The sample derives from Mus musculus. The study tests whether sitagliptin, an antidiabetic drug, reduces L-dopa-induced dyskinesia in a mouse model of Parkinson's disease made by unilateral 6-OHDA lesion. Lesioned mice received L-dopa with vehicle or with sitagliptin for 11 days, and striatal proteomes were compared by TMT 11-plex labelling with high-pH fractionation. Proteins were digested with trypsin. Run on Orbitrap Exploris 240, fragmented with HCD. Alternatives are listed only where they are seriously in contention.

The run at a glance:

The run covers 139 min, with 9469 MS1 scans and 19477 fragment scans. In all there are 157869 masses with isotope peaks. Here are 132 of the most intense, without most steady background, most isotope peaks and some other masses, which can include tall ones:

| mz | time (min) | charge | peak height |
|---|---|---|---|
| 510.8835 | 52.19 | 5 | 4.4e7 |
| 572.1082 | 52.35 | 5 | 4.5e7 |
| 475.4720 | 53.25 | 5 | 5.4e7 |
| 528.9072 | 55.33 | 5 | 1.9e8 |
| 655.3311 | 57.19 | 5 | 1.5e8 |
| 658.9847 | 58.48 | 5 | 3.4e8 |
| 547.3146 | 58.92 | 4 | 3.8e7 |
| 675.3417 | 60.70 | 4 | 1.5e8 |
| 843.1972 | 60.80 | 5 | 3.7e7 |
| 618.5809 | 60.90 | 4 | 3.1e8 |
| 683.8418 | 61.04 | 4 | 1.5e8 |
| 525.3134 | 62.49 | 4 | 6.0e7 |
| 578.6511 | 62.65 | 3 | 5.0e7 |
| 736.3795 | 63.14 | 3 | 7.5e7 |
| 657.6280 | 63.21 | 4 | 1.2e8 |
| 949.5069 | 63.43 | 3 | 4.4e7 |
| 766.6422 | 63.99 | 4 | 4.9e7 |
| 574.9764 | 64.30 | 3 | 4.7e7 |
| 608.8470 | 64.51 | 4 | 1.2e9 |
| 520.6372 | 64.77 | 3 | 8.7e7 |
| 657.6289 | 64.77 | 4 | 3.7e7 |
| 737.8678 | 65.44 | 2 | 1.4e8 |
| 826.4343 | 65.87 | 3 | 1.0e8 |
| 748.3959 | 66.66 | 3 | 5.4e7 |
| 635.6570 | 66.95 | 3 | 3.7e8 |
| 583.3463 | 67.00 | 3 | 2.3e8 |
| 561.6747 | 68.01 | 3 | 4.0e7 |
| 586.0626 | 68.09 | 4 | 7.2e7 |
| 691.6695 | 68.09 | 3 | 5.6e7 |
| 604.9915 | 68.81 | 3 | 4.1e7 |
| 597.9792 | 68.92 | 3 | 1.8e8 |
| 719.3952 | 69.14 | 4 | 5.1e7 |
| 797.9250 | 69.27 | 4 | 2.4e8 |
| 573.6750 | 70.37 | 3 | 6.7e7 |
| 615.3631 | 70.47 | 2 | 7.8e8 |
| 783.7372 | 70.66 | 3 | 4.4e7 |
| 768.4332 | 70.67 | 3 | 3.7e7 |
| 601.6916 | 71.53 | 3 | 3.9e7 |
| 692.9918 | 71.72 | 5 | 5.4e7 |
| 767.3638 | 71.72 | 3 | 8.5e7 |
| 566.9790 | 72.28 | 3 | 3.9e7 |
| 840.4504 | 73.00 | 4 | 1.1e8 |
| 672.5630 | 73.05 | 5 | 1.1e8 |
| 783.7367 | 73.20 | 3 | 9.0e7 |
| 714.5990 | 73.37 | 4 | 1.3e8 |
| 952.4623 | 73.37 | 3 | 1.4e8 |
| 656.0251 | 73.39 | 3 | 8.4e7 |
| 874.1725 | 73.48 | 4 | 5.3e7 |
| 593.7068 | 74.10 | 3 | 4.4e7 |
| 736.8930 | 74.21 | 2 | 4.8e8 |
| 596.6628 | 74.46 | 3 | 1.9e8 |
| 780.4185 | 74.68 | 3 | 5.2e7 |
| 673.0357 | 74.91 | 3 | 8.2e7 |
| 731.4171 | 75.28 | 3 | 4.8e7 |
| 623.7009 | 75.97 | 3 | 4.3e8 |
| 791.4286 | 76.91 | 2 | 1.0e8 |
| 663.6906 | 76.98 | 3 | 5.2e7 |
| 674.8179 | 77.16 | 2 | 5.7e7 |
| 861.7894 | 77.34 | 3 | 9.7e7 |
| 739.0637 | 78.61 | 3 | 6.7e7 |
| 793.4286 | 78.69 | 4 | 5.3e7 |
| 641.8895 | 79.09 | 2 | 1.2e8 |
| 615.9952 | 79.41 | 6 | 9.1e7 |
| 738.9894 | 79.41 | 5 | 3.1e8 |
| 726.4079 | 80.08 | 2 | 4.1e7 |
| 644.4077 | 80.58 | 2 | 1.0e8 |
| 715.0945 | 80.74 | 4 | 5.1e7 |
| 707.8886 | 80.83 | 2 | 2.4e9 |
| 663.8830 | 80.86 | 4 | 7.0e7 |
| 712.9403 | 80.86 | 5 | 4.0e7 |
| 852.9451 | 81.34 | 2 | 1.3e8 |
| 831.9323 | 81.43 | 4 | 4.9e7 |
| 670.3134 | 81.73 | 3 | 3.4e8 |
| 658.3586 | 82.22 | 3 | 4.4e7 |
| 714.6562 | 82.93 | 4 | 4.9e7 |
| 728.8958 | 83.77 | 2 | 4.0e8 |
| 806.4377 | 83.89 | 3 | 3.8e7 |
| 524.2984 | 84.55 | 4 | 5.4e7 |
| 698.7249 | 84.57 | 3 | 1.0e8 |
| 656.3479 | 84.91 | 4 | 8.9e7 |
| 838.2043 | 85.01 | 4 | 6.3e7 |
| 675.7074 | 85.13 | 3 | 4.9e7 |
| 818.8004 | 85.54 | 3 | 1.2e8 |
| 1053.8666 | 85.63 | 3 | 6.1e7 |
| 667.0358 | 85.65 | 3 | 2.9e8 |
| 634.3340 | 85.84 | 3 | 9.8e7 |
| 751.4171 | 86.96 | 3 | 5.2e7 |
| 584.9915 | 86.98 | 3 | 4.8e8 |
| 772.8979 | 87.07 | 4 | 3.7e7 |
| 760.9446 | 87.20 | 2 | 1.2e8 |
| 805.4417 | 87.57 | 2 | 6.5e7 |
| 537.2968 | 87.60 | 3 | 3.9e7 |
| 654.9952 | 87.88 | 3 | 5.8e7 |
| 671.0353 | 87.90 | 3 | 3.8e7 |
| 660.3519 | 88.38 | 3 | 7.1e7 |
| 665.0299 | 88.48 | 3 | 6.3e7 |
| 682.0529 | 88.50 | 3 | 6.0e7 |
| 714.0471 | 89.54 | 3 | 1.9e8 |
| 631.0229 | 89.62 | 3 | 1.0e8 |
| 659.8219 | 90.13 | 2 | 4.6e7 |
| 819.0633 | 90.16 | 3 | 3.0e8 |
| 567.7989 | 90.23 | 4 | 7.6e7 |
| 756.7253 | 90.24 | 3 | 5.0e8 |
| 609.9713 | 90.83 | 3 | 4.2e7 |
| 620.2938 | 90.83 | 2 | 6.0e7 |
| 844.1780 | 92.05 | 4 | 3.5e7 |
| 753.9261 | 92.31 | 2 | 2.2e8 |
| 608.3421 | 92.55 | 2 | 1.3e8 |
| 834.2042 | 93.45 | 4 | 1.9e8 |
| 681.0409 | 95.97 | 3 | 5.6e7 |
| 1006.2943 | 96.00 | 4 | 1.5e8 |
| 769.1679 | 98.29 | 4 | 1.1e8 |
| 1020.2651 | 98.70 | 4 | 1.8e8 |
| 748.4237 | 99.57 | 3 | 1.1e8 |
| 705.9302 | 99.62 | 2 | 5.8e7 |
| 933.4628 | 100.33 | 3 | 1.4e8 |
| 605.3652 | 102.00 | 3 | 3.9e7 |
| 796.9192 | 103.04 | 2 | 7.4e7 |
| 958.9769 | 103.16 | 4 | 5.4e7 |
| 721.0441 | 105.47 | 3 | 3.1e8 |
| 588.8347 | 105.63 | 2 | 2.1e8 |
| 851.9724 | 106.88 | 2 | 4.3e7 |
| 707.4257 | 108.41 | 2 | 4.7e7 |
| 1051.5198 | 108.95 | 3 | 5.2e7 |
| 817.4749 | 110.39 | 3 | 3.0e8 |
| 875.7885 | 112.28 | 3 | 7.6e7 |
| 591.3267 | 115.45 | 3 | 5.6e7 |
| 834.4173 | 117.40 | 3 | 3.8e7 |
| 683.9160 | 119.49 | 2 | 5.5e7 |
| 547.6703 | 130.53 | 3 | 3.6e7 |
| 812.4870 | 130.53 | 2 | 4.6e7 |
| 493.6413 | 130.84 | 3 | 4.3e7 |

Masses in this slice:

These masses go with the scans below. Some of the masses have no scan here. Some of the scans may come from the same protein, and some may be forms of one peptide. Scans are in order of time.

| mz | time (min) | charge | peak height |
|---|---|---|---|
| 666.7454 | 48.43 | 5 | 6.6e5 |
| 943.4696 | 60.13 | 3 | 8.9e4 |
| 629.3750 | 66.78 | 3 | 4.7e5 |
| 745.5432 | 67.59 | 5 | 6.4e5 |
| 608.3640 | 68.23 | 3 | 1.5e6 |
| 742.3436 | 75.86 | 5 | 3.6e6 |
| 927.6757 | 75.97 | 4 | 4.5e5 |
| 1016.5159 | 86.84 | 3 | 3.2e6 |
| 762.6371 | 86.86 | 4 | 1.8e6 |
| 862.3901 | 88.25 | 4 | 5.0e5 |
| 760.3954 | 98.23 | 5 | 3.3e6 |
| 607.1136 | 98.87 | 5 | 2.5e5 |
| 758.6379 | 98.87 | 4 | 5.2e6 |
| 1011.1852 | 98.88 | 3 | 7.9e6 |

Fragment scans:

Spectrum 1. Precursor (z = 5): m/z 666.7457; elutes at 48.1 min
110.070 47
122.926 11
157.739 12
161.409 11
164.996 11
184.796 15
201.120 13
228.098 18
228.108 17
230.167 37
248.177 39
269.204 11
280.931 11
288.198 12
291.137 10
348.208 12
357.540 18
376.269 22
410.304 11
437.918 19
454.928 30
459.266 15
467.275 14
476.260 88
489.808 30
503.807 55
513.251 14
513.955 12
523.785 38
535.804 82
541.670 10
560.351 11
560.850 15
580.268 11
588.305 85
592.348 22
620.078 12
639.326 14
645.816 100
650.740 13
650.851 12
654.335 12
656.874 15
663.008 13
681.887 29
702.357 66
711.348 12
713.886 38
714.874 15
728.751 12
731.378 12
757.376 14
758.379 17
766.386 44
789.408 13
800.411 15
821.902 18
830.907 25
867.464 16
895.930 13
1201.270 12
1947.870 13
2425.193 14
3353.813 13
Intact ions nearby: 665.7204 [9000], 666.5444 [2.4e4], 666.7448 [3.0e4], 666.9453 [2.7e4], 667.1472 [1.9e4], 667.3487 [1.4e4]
Assigned peaks:
376.269 y1+
459.266 y6++
523.785 y7++
588.305 y8++
645.816 y9++
702.357 y10++
766.386 y11++
830.907 y12++
467.275 b4++
535.804 b5++
357.540 b5+++
592.348 b6++
437.918 b7+++
713.886 b8++
476.260 b8+++
513.955 b9+++
757.376 y11-H2O++
821.902 y12-H2O++
110.070 imm. H
230.167 intact tag
Putative IDs:
#1 (tmt)-K(tmt)M(ox)QAHIQDLEEQLDEEEGARQK(tmt) picked at isotope +1, fairly confident, 90%
#2 (tmt)-M(ox)K(tmt)QAHIQDLEEQLDEEEGARQK(tmt) picked at isotope +1, doubtful, 5%

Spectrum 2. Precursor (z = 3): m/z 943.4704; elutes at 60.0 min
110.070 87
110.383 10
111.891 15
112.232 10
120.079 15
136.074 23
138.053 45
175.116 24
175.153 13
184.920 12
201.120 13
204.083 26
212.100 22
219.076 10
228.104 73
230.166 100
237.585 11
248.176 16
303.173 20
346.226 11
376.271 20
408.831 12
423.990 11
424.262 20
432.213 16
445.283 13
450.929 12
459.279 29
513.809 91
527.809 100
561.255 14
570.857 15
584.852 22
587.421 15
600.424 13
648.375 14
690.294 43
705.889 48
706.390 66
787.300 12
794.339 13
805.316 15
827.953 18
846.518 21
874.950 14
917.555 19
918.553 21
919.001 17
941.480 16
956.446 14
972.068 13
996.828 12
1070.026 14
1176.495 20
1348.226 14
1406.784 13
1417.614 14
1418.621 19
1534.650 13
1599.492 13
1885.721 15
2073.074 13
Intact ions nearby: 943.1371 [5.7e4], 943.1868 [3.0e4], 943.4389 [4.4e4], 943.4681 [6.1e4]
Assigned peaks:
175.116 y1+
303.173 y3+
432.213 y4+
561.255 y5+
690.294 y6+
805.316 y7+
1417.614 y12+
587.421 b1+
846.518 b3+
917.555 b4+
459.279 b4++
527.809 b5++
648.375 b7++
705.889 b8++
110.070 imm. H
230.166 intact tag
706.390 b8++ isotope
918.553 b4+ isotope
1418.621 y12+ isotope
Putative IDs:
#1 (tmt)-K(tmt)MQAHIQDLEEQLDEEEGAR picked at isotope +1, confident, 98%

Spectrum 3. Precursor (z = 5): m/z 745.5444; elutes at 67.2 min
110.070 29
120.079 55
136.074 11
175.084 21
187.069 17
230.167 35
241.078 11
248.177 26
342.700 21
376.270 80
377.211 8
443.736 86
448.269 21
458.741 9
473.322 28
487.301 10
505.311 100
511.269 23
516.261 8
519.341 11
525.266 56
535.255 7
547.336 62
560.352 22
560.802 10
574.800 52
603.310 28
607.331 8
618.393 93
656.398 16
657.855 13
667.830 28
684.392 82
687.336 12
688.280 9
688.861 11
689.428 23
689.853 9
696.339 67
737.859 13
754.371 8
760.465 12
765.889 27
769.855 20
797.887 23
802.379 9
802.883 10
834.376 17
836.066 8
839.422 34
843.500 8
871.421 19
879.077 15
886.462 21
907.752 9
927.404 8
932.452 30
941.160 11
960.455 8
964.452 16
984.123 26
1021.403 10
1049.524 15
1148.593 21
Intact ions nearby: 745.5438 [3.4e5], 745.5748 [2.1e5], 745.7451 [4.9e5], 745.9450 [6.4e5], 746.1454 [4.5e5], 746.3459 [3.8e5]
Assigned peaks:
376.270 y1+
505.311 y2+
618.393 y3+
689.428 y4+
760.465 y5+
448.269 b2+
547.336 b3+
684.392 b4+
342.700 b4++
886.462 b5+
443.736 b5++
1049.524 b6+
525.266 b6++
1148.593 b7+
574.800 b7++
603.310 b8++
667.830 b9++
696.339 b10++
487.301 y2-H2O+
737.859 y11-NH3++
516.261 b6-H2O++
687.336 b10-H2O++
519.341 a3+
656.398 a4+
187.069 int. GE
110.070 imm. H
120.079 imm. F
136.074 imm. Y
230.167 intact tag
Putative IDs:
#1 (tmt)-AFVHW(ox)YVGEGM(diox)EEGEFSEAREDMAALEK(tmt), fairly confident, 90%

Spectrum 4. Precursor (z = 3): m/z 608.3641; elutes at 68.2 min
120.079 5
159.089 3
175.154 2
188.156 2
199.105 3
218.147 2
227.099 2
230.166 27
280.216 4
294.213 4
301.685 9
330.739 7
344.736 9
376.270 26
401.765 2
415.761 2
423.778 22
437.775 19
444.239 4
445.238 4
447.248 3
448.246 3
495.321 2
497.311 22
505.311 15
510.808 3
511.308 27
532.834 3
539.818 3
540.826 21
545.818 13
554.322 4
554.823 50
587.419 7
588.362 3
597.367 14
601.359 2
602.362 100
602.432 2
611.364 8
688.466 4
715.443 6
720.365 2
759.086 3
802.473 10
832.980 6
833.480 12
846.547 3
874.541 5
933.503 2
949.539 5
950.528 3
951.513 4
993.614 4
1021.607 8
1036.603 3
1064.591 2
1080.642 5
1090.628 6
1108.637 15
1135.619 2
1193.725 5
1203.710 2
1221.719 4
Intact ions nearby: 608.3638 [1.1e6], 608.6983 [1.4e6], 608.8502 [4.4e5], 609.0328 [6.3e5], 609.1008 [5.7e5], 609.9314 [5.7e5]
Assigned peaks:
376.270 y1+
505.311 y2+
602.362 y3+
301.685 y3++
715.443 y4+
802.473 y5+
949.539 y6+
1135.619 y7+
587.419 b1+
294.213 b1++
688.466 b2+
344.736 b2++
874.541 b3+
437.775 b3++
1021.607 b4+
511.308 b4++
1108.637 b5+
554.823 b5++
1221.719 b6+
611.364 b6++
1090.628 b5-H2O+
545.818 b5-H2O++
1203.710 b6-H2O+
846.547 a3+
993.614 a4+
1080.642 a5+
1193.725 a6+
199.105 int. PE-CO
227.099 int. PE
445.238 int. FSIP
120.079 imm. F
159.089 imm. W
230.166 intact tag
Putative IDs:
#1 (tmt)-K(tmt)TWFSIPEK(tmt), confident, 99%

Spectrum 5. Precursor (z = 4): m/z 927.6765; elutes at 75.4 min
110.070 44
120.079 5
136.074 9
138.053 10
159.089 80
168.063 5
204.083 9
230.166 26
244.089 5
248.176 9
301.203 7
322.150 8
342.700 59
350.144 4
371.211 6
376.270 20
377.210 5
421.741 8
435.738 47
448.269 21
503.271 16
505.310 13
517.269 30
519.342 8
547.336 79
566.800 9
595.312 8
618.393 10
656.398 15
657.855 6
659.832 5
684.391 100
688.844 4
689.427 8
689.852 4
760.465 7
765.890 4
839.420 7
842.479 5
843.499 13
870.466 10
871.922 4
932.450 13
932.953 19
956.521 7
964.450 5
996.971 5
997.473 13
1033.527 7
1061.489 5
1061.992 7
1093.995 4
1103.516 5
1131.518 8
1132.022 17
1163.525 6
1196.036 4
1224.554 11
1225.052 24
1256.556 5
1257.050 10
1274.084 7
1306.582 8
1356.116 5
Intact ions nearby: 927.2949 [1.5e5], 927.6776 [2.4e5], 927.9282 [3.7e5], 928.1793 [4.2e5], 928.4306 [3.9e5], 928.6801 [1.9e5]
Relative to scan 3, the neutral mass is about 16.01 Da lighter. Recurring here: scan 3's b3+, b4+, b4++, y1+, y2+, y3+, y4+ and y5+. Moved by the same mass, divided by the ion's charge: that scan's b5+ to 870.466, b5++ to 435.738, b6+ to 1033.527, b6++ to 517.269, b7++ to 566.800.
Assigned peaks:
376.270 y1+
505.310 y2+
618.393 y3+
689.427 y4+
760.465 y5+
689.852 y10++
964.450 y15++
301.203 b1+
448.269 b2+
547.336 b3+
684.391 b4+
342.700 b4++
870.466 b5+
435.738 b5++
1033.527 b6+
517.269 b6++
566.800 b7++
595.312 b8++
659.832 b9++
843.499 y6-CH4SO+
657.855 y10-CH4SO++
932.450 y15-CH4SO++
519.342 a3+
656.398 a4+
842.479 a5+
244.089 int. GEG
322.150 int. WY-CO
350.144 int. WY
110.070 imm. H
120.079 imm. F
136.074 imm. Y
159.089 imm. W
230.166 intact tag
932.953 y15-CH4SO++ isotope
Putative IDs:
#1 (tmt)-AFVHWYVGEGM(ox)EEGEFSEAREDM(ox)AALEK(tmt), confident, 99%

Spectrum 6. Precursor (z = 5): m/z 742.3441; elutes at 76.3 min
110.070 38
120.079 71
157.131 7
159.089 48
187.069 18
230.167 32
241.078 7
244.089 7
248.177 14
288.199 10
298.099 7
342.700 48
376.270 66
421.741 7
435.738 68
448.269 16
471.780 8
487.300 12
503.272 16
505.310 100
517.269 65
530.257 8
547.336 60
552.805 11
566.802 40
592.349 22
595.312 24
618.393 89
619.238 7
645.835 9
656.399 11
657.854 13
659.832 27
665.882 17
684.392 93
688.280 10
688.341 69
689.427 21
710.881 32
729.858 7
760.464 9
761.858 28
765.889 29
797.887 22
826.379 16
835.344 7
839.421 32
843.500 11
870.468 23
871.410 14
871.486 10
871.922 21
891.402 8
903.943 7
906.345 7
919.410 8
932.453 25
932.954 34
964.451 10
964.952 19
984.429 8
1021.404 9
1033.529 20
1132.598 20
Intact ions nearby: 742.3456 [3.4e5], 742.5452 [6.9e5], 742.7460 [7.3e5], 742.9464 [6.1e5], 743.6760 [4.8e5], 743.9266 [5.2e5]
Same neutral mass as scan 5, at another charge. The peaks in common include scan 5's b8++, b9++, y1+, y2+, y3+, y4+, y5+ and y15++.
Assigned peaks:
376.270 y1+
505.310 y2+
618.393 y3+
689.427 y4+
760.464 y5+
797.887 y12++
964.451 y15++
448.269 b2+
547.336 b3+
684.392 b4+
342.700 b4++
870.468 b5+
435.738 b5++
1033.529 b6+
517.269 b6++
1132.598 b7+
566.802 b7++
595.312 b8++
659.832 b9++
688.341 b10++
761.858 b11++
826.379 b12++
919.410 b14++
487.300 y2-H2O+
843.500 y6-CH4SO+
765.889 y12-CH4SO++
932.453 y15-CH4SO++
656.399 a4+
187.069 int. GE
244.089 int. GEG
110.070 imm. H
120.079 imm. F
159.089 imm. W
230.167 intact tag
932.954 y15-CH4SO++ isotope
964.952 y15++ isotope
Putative IDs:
#1 (tmt)-AFVHWYVGEGM(ox)EEGEFSEAREDM(ox)AALEK(tmt), confident, 99%

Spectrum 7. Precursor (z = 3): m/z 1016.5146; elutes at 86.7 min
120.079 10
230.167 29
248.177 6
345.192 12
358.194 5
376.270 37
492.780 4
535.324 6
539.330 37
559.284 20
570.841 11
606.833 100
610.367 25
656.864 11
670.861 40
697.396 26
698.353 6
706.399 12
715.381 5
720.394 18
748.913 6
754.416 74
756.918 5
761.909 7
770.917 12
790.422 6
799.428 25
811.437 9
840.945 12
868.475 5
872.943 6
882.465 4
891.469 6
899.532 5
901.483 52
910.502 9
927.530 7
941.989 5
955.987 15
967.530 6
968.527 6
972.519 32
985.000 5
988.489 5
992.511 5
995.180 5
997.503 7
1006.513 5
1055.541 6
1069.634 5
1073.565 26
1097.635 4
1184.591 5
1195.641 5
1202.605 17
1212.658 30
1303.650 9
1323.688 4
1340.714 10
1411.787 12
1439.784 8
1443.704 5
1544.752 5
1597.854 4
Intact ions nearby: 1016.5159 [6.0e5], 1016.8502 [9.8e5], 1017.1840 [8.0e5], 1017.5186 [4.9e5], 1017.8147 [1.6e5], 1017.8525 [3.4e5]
Assigned peaks:
376.270 y1+
539.330 y2+
610.367 y3+
697.396 y4+
754.416 y5+
901.483 y6+
972.519 y7+
1073.565 y8+
1202.605 y9+
1303.650 y10+
345.192 b1+
559.284 b3+
715.381 b4+
358.194 b4++
927.530 b6+
492.780 b7++
1097.635 b8+
1212.658 b9+
606.833 b9++
1340.714 b10+
670.861 b10++
1439.784 b11+
720.394 b11++
770.917 b12++
1597.854 b13+
799.428 b13++
872.943 b14++
1184.591 y9-H2O+
1443.704 y12-CH4SO+
1544.752 y13-CH4SO+
698.353 b4-NH3+
811.437 b5-NH3+
910.502 b6-NH3+
967.530 b7-NH3+
1195.641 b9-NH3+
1323.688 b10-NH3+
761.909 b12-H2O++
790.422 b13-H2O++
899.532 a6+
1069.634 a8+
1411.787 a11+
995.180 prec-CH4SO+++
120.079 imm. F
230.167 intact tag
968.527 b7-NH3+ isotope
Putative IDs:
#1 (tmt)-DVDRIVGLDQVTGM(ox)TETAFGSAYK(tmt), confident, 99%

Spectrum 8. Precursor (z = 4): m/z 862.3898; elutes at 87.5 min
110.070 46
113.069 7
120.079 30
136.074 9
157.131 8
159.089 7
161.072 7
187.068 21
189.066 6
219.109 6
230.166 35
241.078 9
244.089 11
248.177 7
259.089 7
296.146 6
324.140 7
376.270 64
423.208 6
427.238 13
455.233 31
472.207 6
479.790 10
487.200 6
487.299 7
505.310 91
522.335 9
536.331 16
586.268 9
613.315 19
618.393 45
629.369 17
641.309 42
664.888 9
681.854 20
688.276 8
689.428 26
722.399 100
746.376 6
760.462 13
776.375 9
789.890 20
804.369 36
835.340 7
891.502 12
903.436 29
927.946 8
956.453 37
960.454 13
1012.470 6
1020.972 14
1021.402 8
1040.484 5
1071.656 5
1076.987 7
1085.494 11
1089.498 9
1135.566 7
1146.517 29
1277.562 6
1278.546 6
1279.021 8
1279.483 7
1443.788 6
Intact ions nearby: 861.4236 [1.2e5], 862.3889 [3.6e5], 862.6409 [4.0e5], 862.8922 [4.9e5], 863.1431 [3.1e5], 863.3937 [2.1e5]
Against scan 5, this peptide measures about 261.15 Da lighter. Recurring here: that scan's y1+, y2+, y3+, y4+ and y5+.
Assigned peaks:
376.270 y1+
505.310 y2+
618.393 y3+
689.428 y4+
760.462 y5+
891.502 y6+
1135.566 y8+
681.854 y10++
746.376 y11++
789.890 y12++
927.946 y14++
956.453 y15++
1020.972 y16++
1085.494 y17++
219.109 b2+
455.233 b4+
641.309 b5+
804.369 b6+
903.436 b7+
960.454 b8+
1089.498 b9+
1146.517 b10+
1277.562 b11+
487.299 y2-H2O+
1012.470 y16-NH3++
1076.987 y17-NH3++
427.238 a4+
613.315 a5+
776.375 a6+
161.072 int. GM-CO
187.068 int. GE
189.066 int. GM
241.078 int. EE-H2O
244.089 int. GEG
259.089 int. EE
296.146 int. HW-CO
324.140 int. HW
423.208 int. VHW
472.207 int. ARED
487.200 int. HWY
586.268 int. VHWY
110.070 imm. H
120.079 imm. F
136.074 imm. Y
159.089 imm. W
230.166 intact tag
Putative IDs:
#1 AFVHWYVGEGMEEGEFSEAREDMAALEK(tmt), confident, 99%

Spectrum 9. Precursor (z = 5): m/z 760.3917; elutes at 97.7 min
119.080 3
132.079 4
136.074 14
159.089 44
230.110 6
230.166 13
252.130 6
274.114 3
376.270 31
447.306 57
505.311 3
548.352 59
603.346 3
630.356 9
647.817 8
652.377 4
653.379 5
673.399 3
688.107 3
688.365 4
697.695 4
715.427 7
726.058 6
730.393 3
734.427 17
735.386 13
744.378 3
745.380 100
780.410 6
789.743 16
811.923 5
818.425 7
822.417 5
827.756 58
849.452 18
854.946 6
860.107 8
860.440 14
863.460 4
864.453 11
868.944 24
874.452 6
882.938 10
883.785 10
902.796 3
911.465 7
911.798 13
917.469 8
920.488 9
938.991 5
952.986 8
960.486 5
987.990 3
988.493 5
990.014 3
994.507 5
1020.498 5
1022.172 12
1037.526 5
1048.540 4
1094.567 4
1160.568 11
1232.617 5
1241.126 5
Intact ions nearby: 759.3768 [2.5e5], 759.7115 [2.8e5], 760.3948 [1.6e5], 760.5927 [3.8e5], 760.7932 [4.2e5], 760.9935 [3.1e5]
Assigned peaks:
376.270 y1+
447.306 y2+
548.352 y3+
734.427 y4+
849.452 y5+
920.488 y6+
1048.540 y7+
630.356 b4+
745.380 b5+
882.938 b13++
697.695 b16+++
735.386 b17+++
789.743 b18+++
1241.126 b19++
827.756 b19+++
860.107 b20+++
883.785 b21+++
917.469 b22+++
1022.172 b25+++
987.990 b15-NH3++
1037.526 b16-NH3++
1232.617 b19-NH3++
230.110 int. TQ
136.074 imm. Y
159.089 imm. W
230.166 intact tag
860.440 b20+++ isotope
988.493 b15-NH3++ isotope
Putative IDs:
#1 (tmt)-TGLEDPERYLFVDRAVIYNPATQADWTAK(tmt), confident, 99%

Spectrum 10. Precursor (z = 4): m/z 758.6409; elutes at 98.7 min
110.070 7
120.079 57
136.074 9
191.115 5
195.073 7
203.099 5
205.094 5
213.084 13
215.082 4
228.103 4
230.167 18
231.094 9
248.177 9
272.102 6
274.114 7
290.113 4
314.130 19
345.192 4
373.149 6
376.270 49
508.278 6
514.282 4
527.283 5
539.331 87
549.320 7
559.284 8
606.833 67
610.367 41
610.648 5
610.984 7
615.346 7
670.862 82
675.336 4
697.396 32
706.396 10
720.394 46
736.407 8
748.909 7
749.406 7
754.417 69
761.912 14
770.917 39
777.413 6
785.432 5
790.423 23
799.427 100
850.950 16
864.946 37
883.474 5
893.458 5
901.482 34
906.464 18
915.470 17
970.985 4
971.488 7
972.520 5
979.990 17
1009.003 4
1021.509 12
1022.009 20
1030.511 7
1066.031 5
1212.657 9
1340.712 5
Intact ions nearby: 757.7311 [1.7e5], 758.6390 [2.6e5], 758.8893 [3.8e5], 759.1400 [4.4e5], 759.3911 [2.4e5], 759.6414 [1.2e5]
Compared with scan 7, this peptide measures about 15.99 Da lighter. The peaks in common include that scan's b13++, y1+, y2+, y3+, y4+, y5+, y6+ and y7+. Moved by the same mass, divided by the ion's charge: scan 7's b14++ to 864.946.
Assigned peaks:
376.270 y1+
539.331 y2+
610.367 y3+
697.396 y4+
754.417 y5+
901.482 y6+
972.520 y7+
345.192 b1+
559.284 b3+
549.320 b8++
1212.657 b9+
606.833 b9++
1340.712 b10+
670.862 b10++
720.394 b11++
770.917 b12++
799.427 b13++
864.946 b14++
915.470 b15++
979.990 b16++
1030.511 b17++
1066.031 b18++
736.407 y5-H2O+
883.474 y6-H2O+
761.912 b12-H2O++
790.423 b13-H2O++
906.464 b15-H2O++
970.985 b16-H2O++
1021.509 b17-H2O++
1022.009 b17-NH3++
203.099 int. TE-CO
205.094 int. FG
213.084 int. TE-H2O
231.094 int. TE
272.102 int. TGM-H2O
290.113 int. TGM
120.079 imm. F
136.074 imm. Y
230.167 intact tag
971.488 b16-H2O++ isotope
Putative IDs:
#1 (tmt)-DVDRIVGLDQVTGMTETAFGSAYK(tmt), confident, 99%

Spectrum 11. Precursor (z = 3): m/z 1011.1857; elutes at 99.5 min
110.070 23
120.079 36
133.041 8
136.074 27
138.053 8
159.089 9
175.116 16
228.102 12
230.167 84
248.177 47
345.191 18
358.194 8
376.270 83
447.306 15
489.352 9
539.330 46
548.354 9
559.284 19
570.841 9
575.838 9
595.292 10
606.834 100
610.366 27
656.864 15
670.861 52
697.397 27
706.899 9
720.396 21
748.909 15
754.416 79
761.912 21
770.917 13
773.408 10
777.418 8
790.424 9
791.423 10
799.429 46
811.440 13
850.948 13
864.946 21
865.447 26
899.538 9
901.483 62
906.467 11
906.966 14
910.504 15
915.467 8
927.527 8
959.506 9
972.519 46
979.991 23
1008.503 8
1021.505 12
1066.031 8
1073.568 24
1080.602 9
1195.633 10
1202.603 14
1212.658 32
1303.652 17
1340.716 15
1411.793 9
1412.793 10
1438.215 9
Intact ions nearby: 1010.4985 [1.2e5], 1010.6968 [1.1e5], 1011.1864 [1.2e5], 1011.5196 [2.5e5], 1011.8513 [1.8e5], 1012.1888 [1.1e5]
The same neutral mass as scan 10, at another charge. Recurring here: scan 10's b18++, y1+, y2+, y3+, y4+, y5+, y6+ and y7+.
Assigned peaks:
376.270 y1+
539.330 y2+
610.366 y3+
697.397 y4+
754.416 y5+
901.483 y6+
972.519 y7+
1073.568 y8+
1202.603 y9+
1303.652 y10+
345.191 b1+
559.284 b3+
358.194 b4++
927.527 b6+
1212.658 b9+
606.834 b9++
1340.716 b10+
670.861 b10++
720.396 b11++
770.917 b12++
799.429 b13++
864.946 b14++
915.467 b15++
979.991 b16++
1066.031 b18++
811.440 b5-NH3+
910.504 b6-NH3+
1080.602 b8-NH3+
1195.633 b9-NH3+
761.912 b12-H2O++
790.424 b13-H2O++
906.467 b15-H2O++
1021.505 b17-H2O++
899.538 a6+
120.079 imm. F
136.074 imm. Y
230.167 intact tag
865.447 b14++ isotope
906.966 b15-H2O++ isotope
Putative IDs:
#1 (tmt)-DVDRIVGLDQVTGMTETAFGSAYK(tmt), confident, 99%

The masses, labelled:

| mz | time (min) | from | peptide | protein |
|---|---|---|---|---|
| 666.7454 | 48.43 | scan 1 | (tmt)-K(tmt)M(ox)QAHIQDLEEQLDEEEGARQK(tmt) picked at isotope +1 | Myh10 |
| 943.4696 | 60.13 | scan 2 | (tmt)-K(tmt)MQAHIQDLEEQLDEEEGAR picked at isotope +1 | Myh10 |
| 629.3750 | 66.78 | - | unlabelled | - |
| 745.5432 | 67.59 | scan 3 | (tmt)-AFVHW(ox)YVGEGM(diox)EEGEFSEAREDMAALEK(tmt) | Tuba1a (or a close relative) |
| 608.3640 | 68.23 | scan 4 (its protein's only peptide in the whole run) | (tmt)-K(tmt)TWFSIPEK(tmt) | Dhfr (rests on one peptide) |
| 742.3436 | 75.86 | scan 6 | (tmt)-AFVHWYVGEGM(ox)EEGEFSEAREDM(ox)AALEK(tmt) | Tuba1a (or a close relative) |
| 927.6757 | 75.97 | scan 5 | (tmt)-AFVHWYVGEGM(ox)EEGEFSEAREDM(ox)AALEK(tmt) | Tuba1a (or a close relative) |
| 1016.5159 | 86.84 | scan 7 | (tmt)-DVDRIVGLDQVTGM(ox)TETAFGSAYK(tmt) | Myh10 |
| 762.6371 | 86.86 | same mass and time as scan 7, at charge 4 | (tmt)-DVDRIVGLDQVTGM(ox)TETAFGSAYK(tmt) | Myh10 |
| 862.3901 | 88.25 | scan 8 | AFVHWYVGEGMEEGEFSEAREDMAALEK(tmt) | Tuba1a (or a close relative) |
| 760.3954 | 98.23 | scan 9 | (tmt)-TGLEDPERYLFVDRAVIYNPATQADWTAK(tmt) | Myh10 |
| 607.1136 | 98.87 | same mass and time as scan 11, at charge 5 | (tmt)-DVDRIVGLDQVTGMTETAFGSAYK(tmt) | Myh10 |
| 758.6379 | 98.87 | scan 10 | (tmt)-DVDRIVGLDQVTGMTETAFGSAYK(tmt) | Myh10 |
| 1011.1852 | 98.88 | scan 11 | (tmt)-DVDRIVGLDQVTGMTETAFGSAYK(tmt) | Myh10 |

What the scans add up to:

- Scans 1, 2, 7, 9, 10 and 11: 4 peptides of Myosin-10 (Myh10, Q61879). These scans cover residues 5-33, 621-644 and 947-968 of its 1976 residues.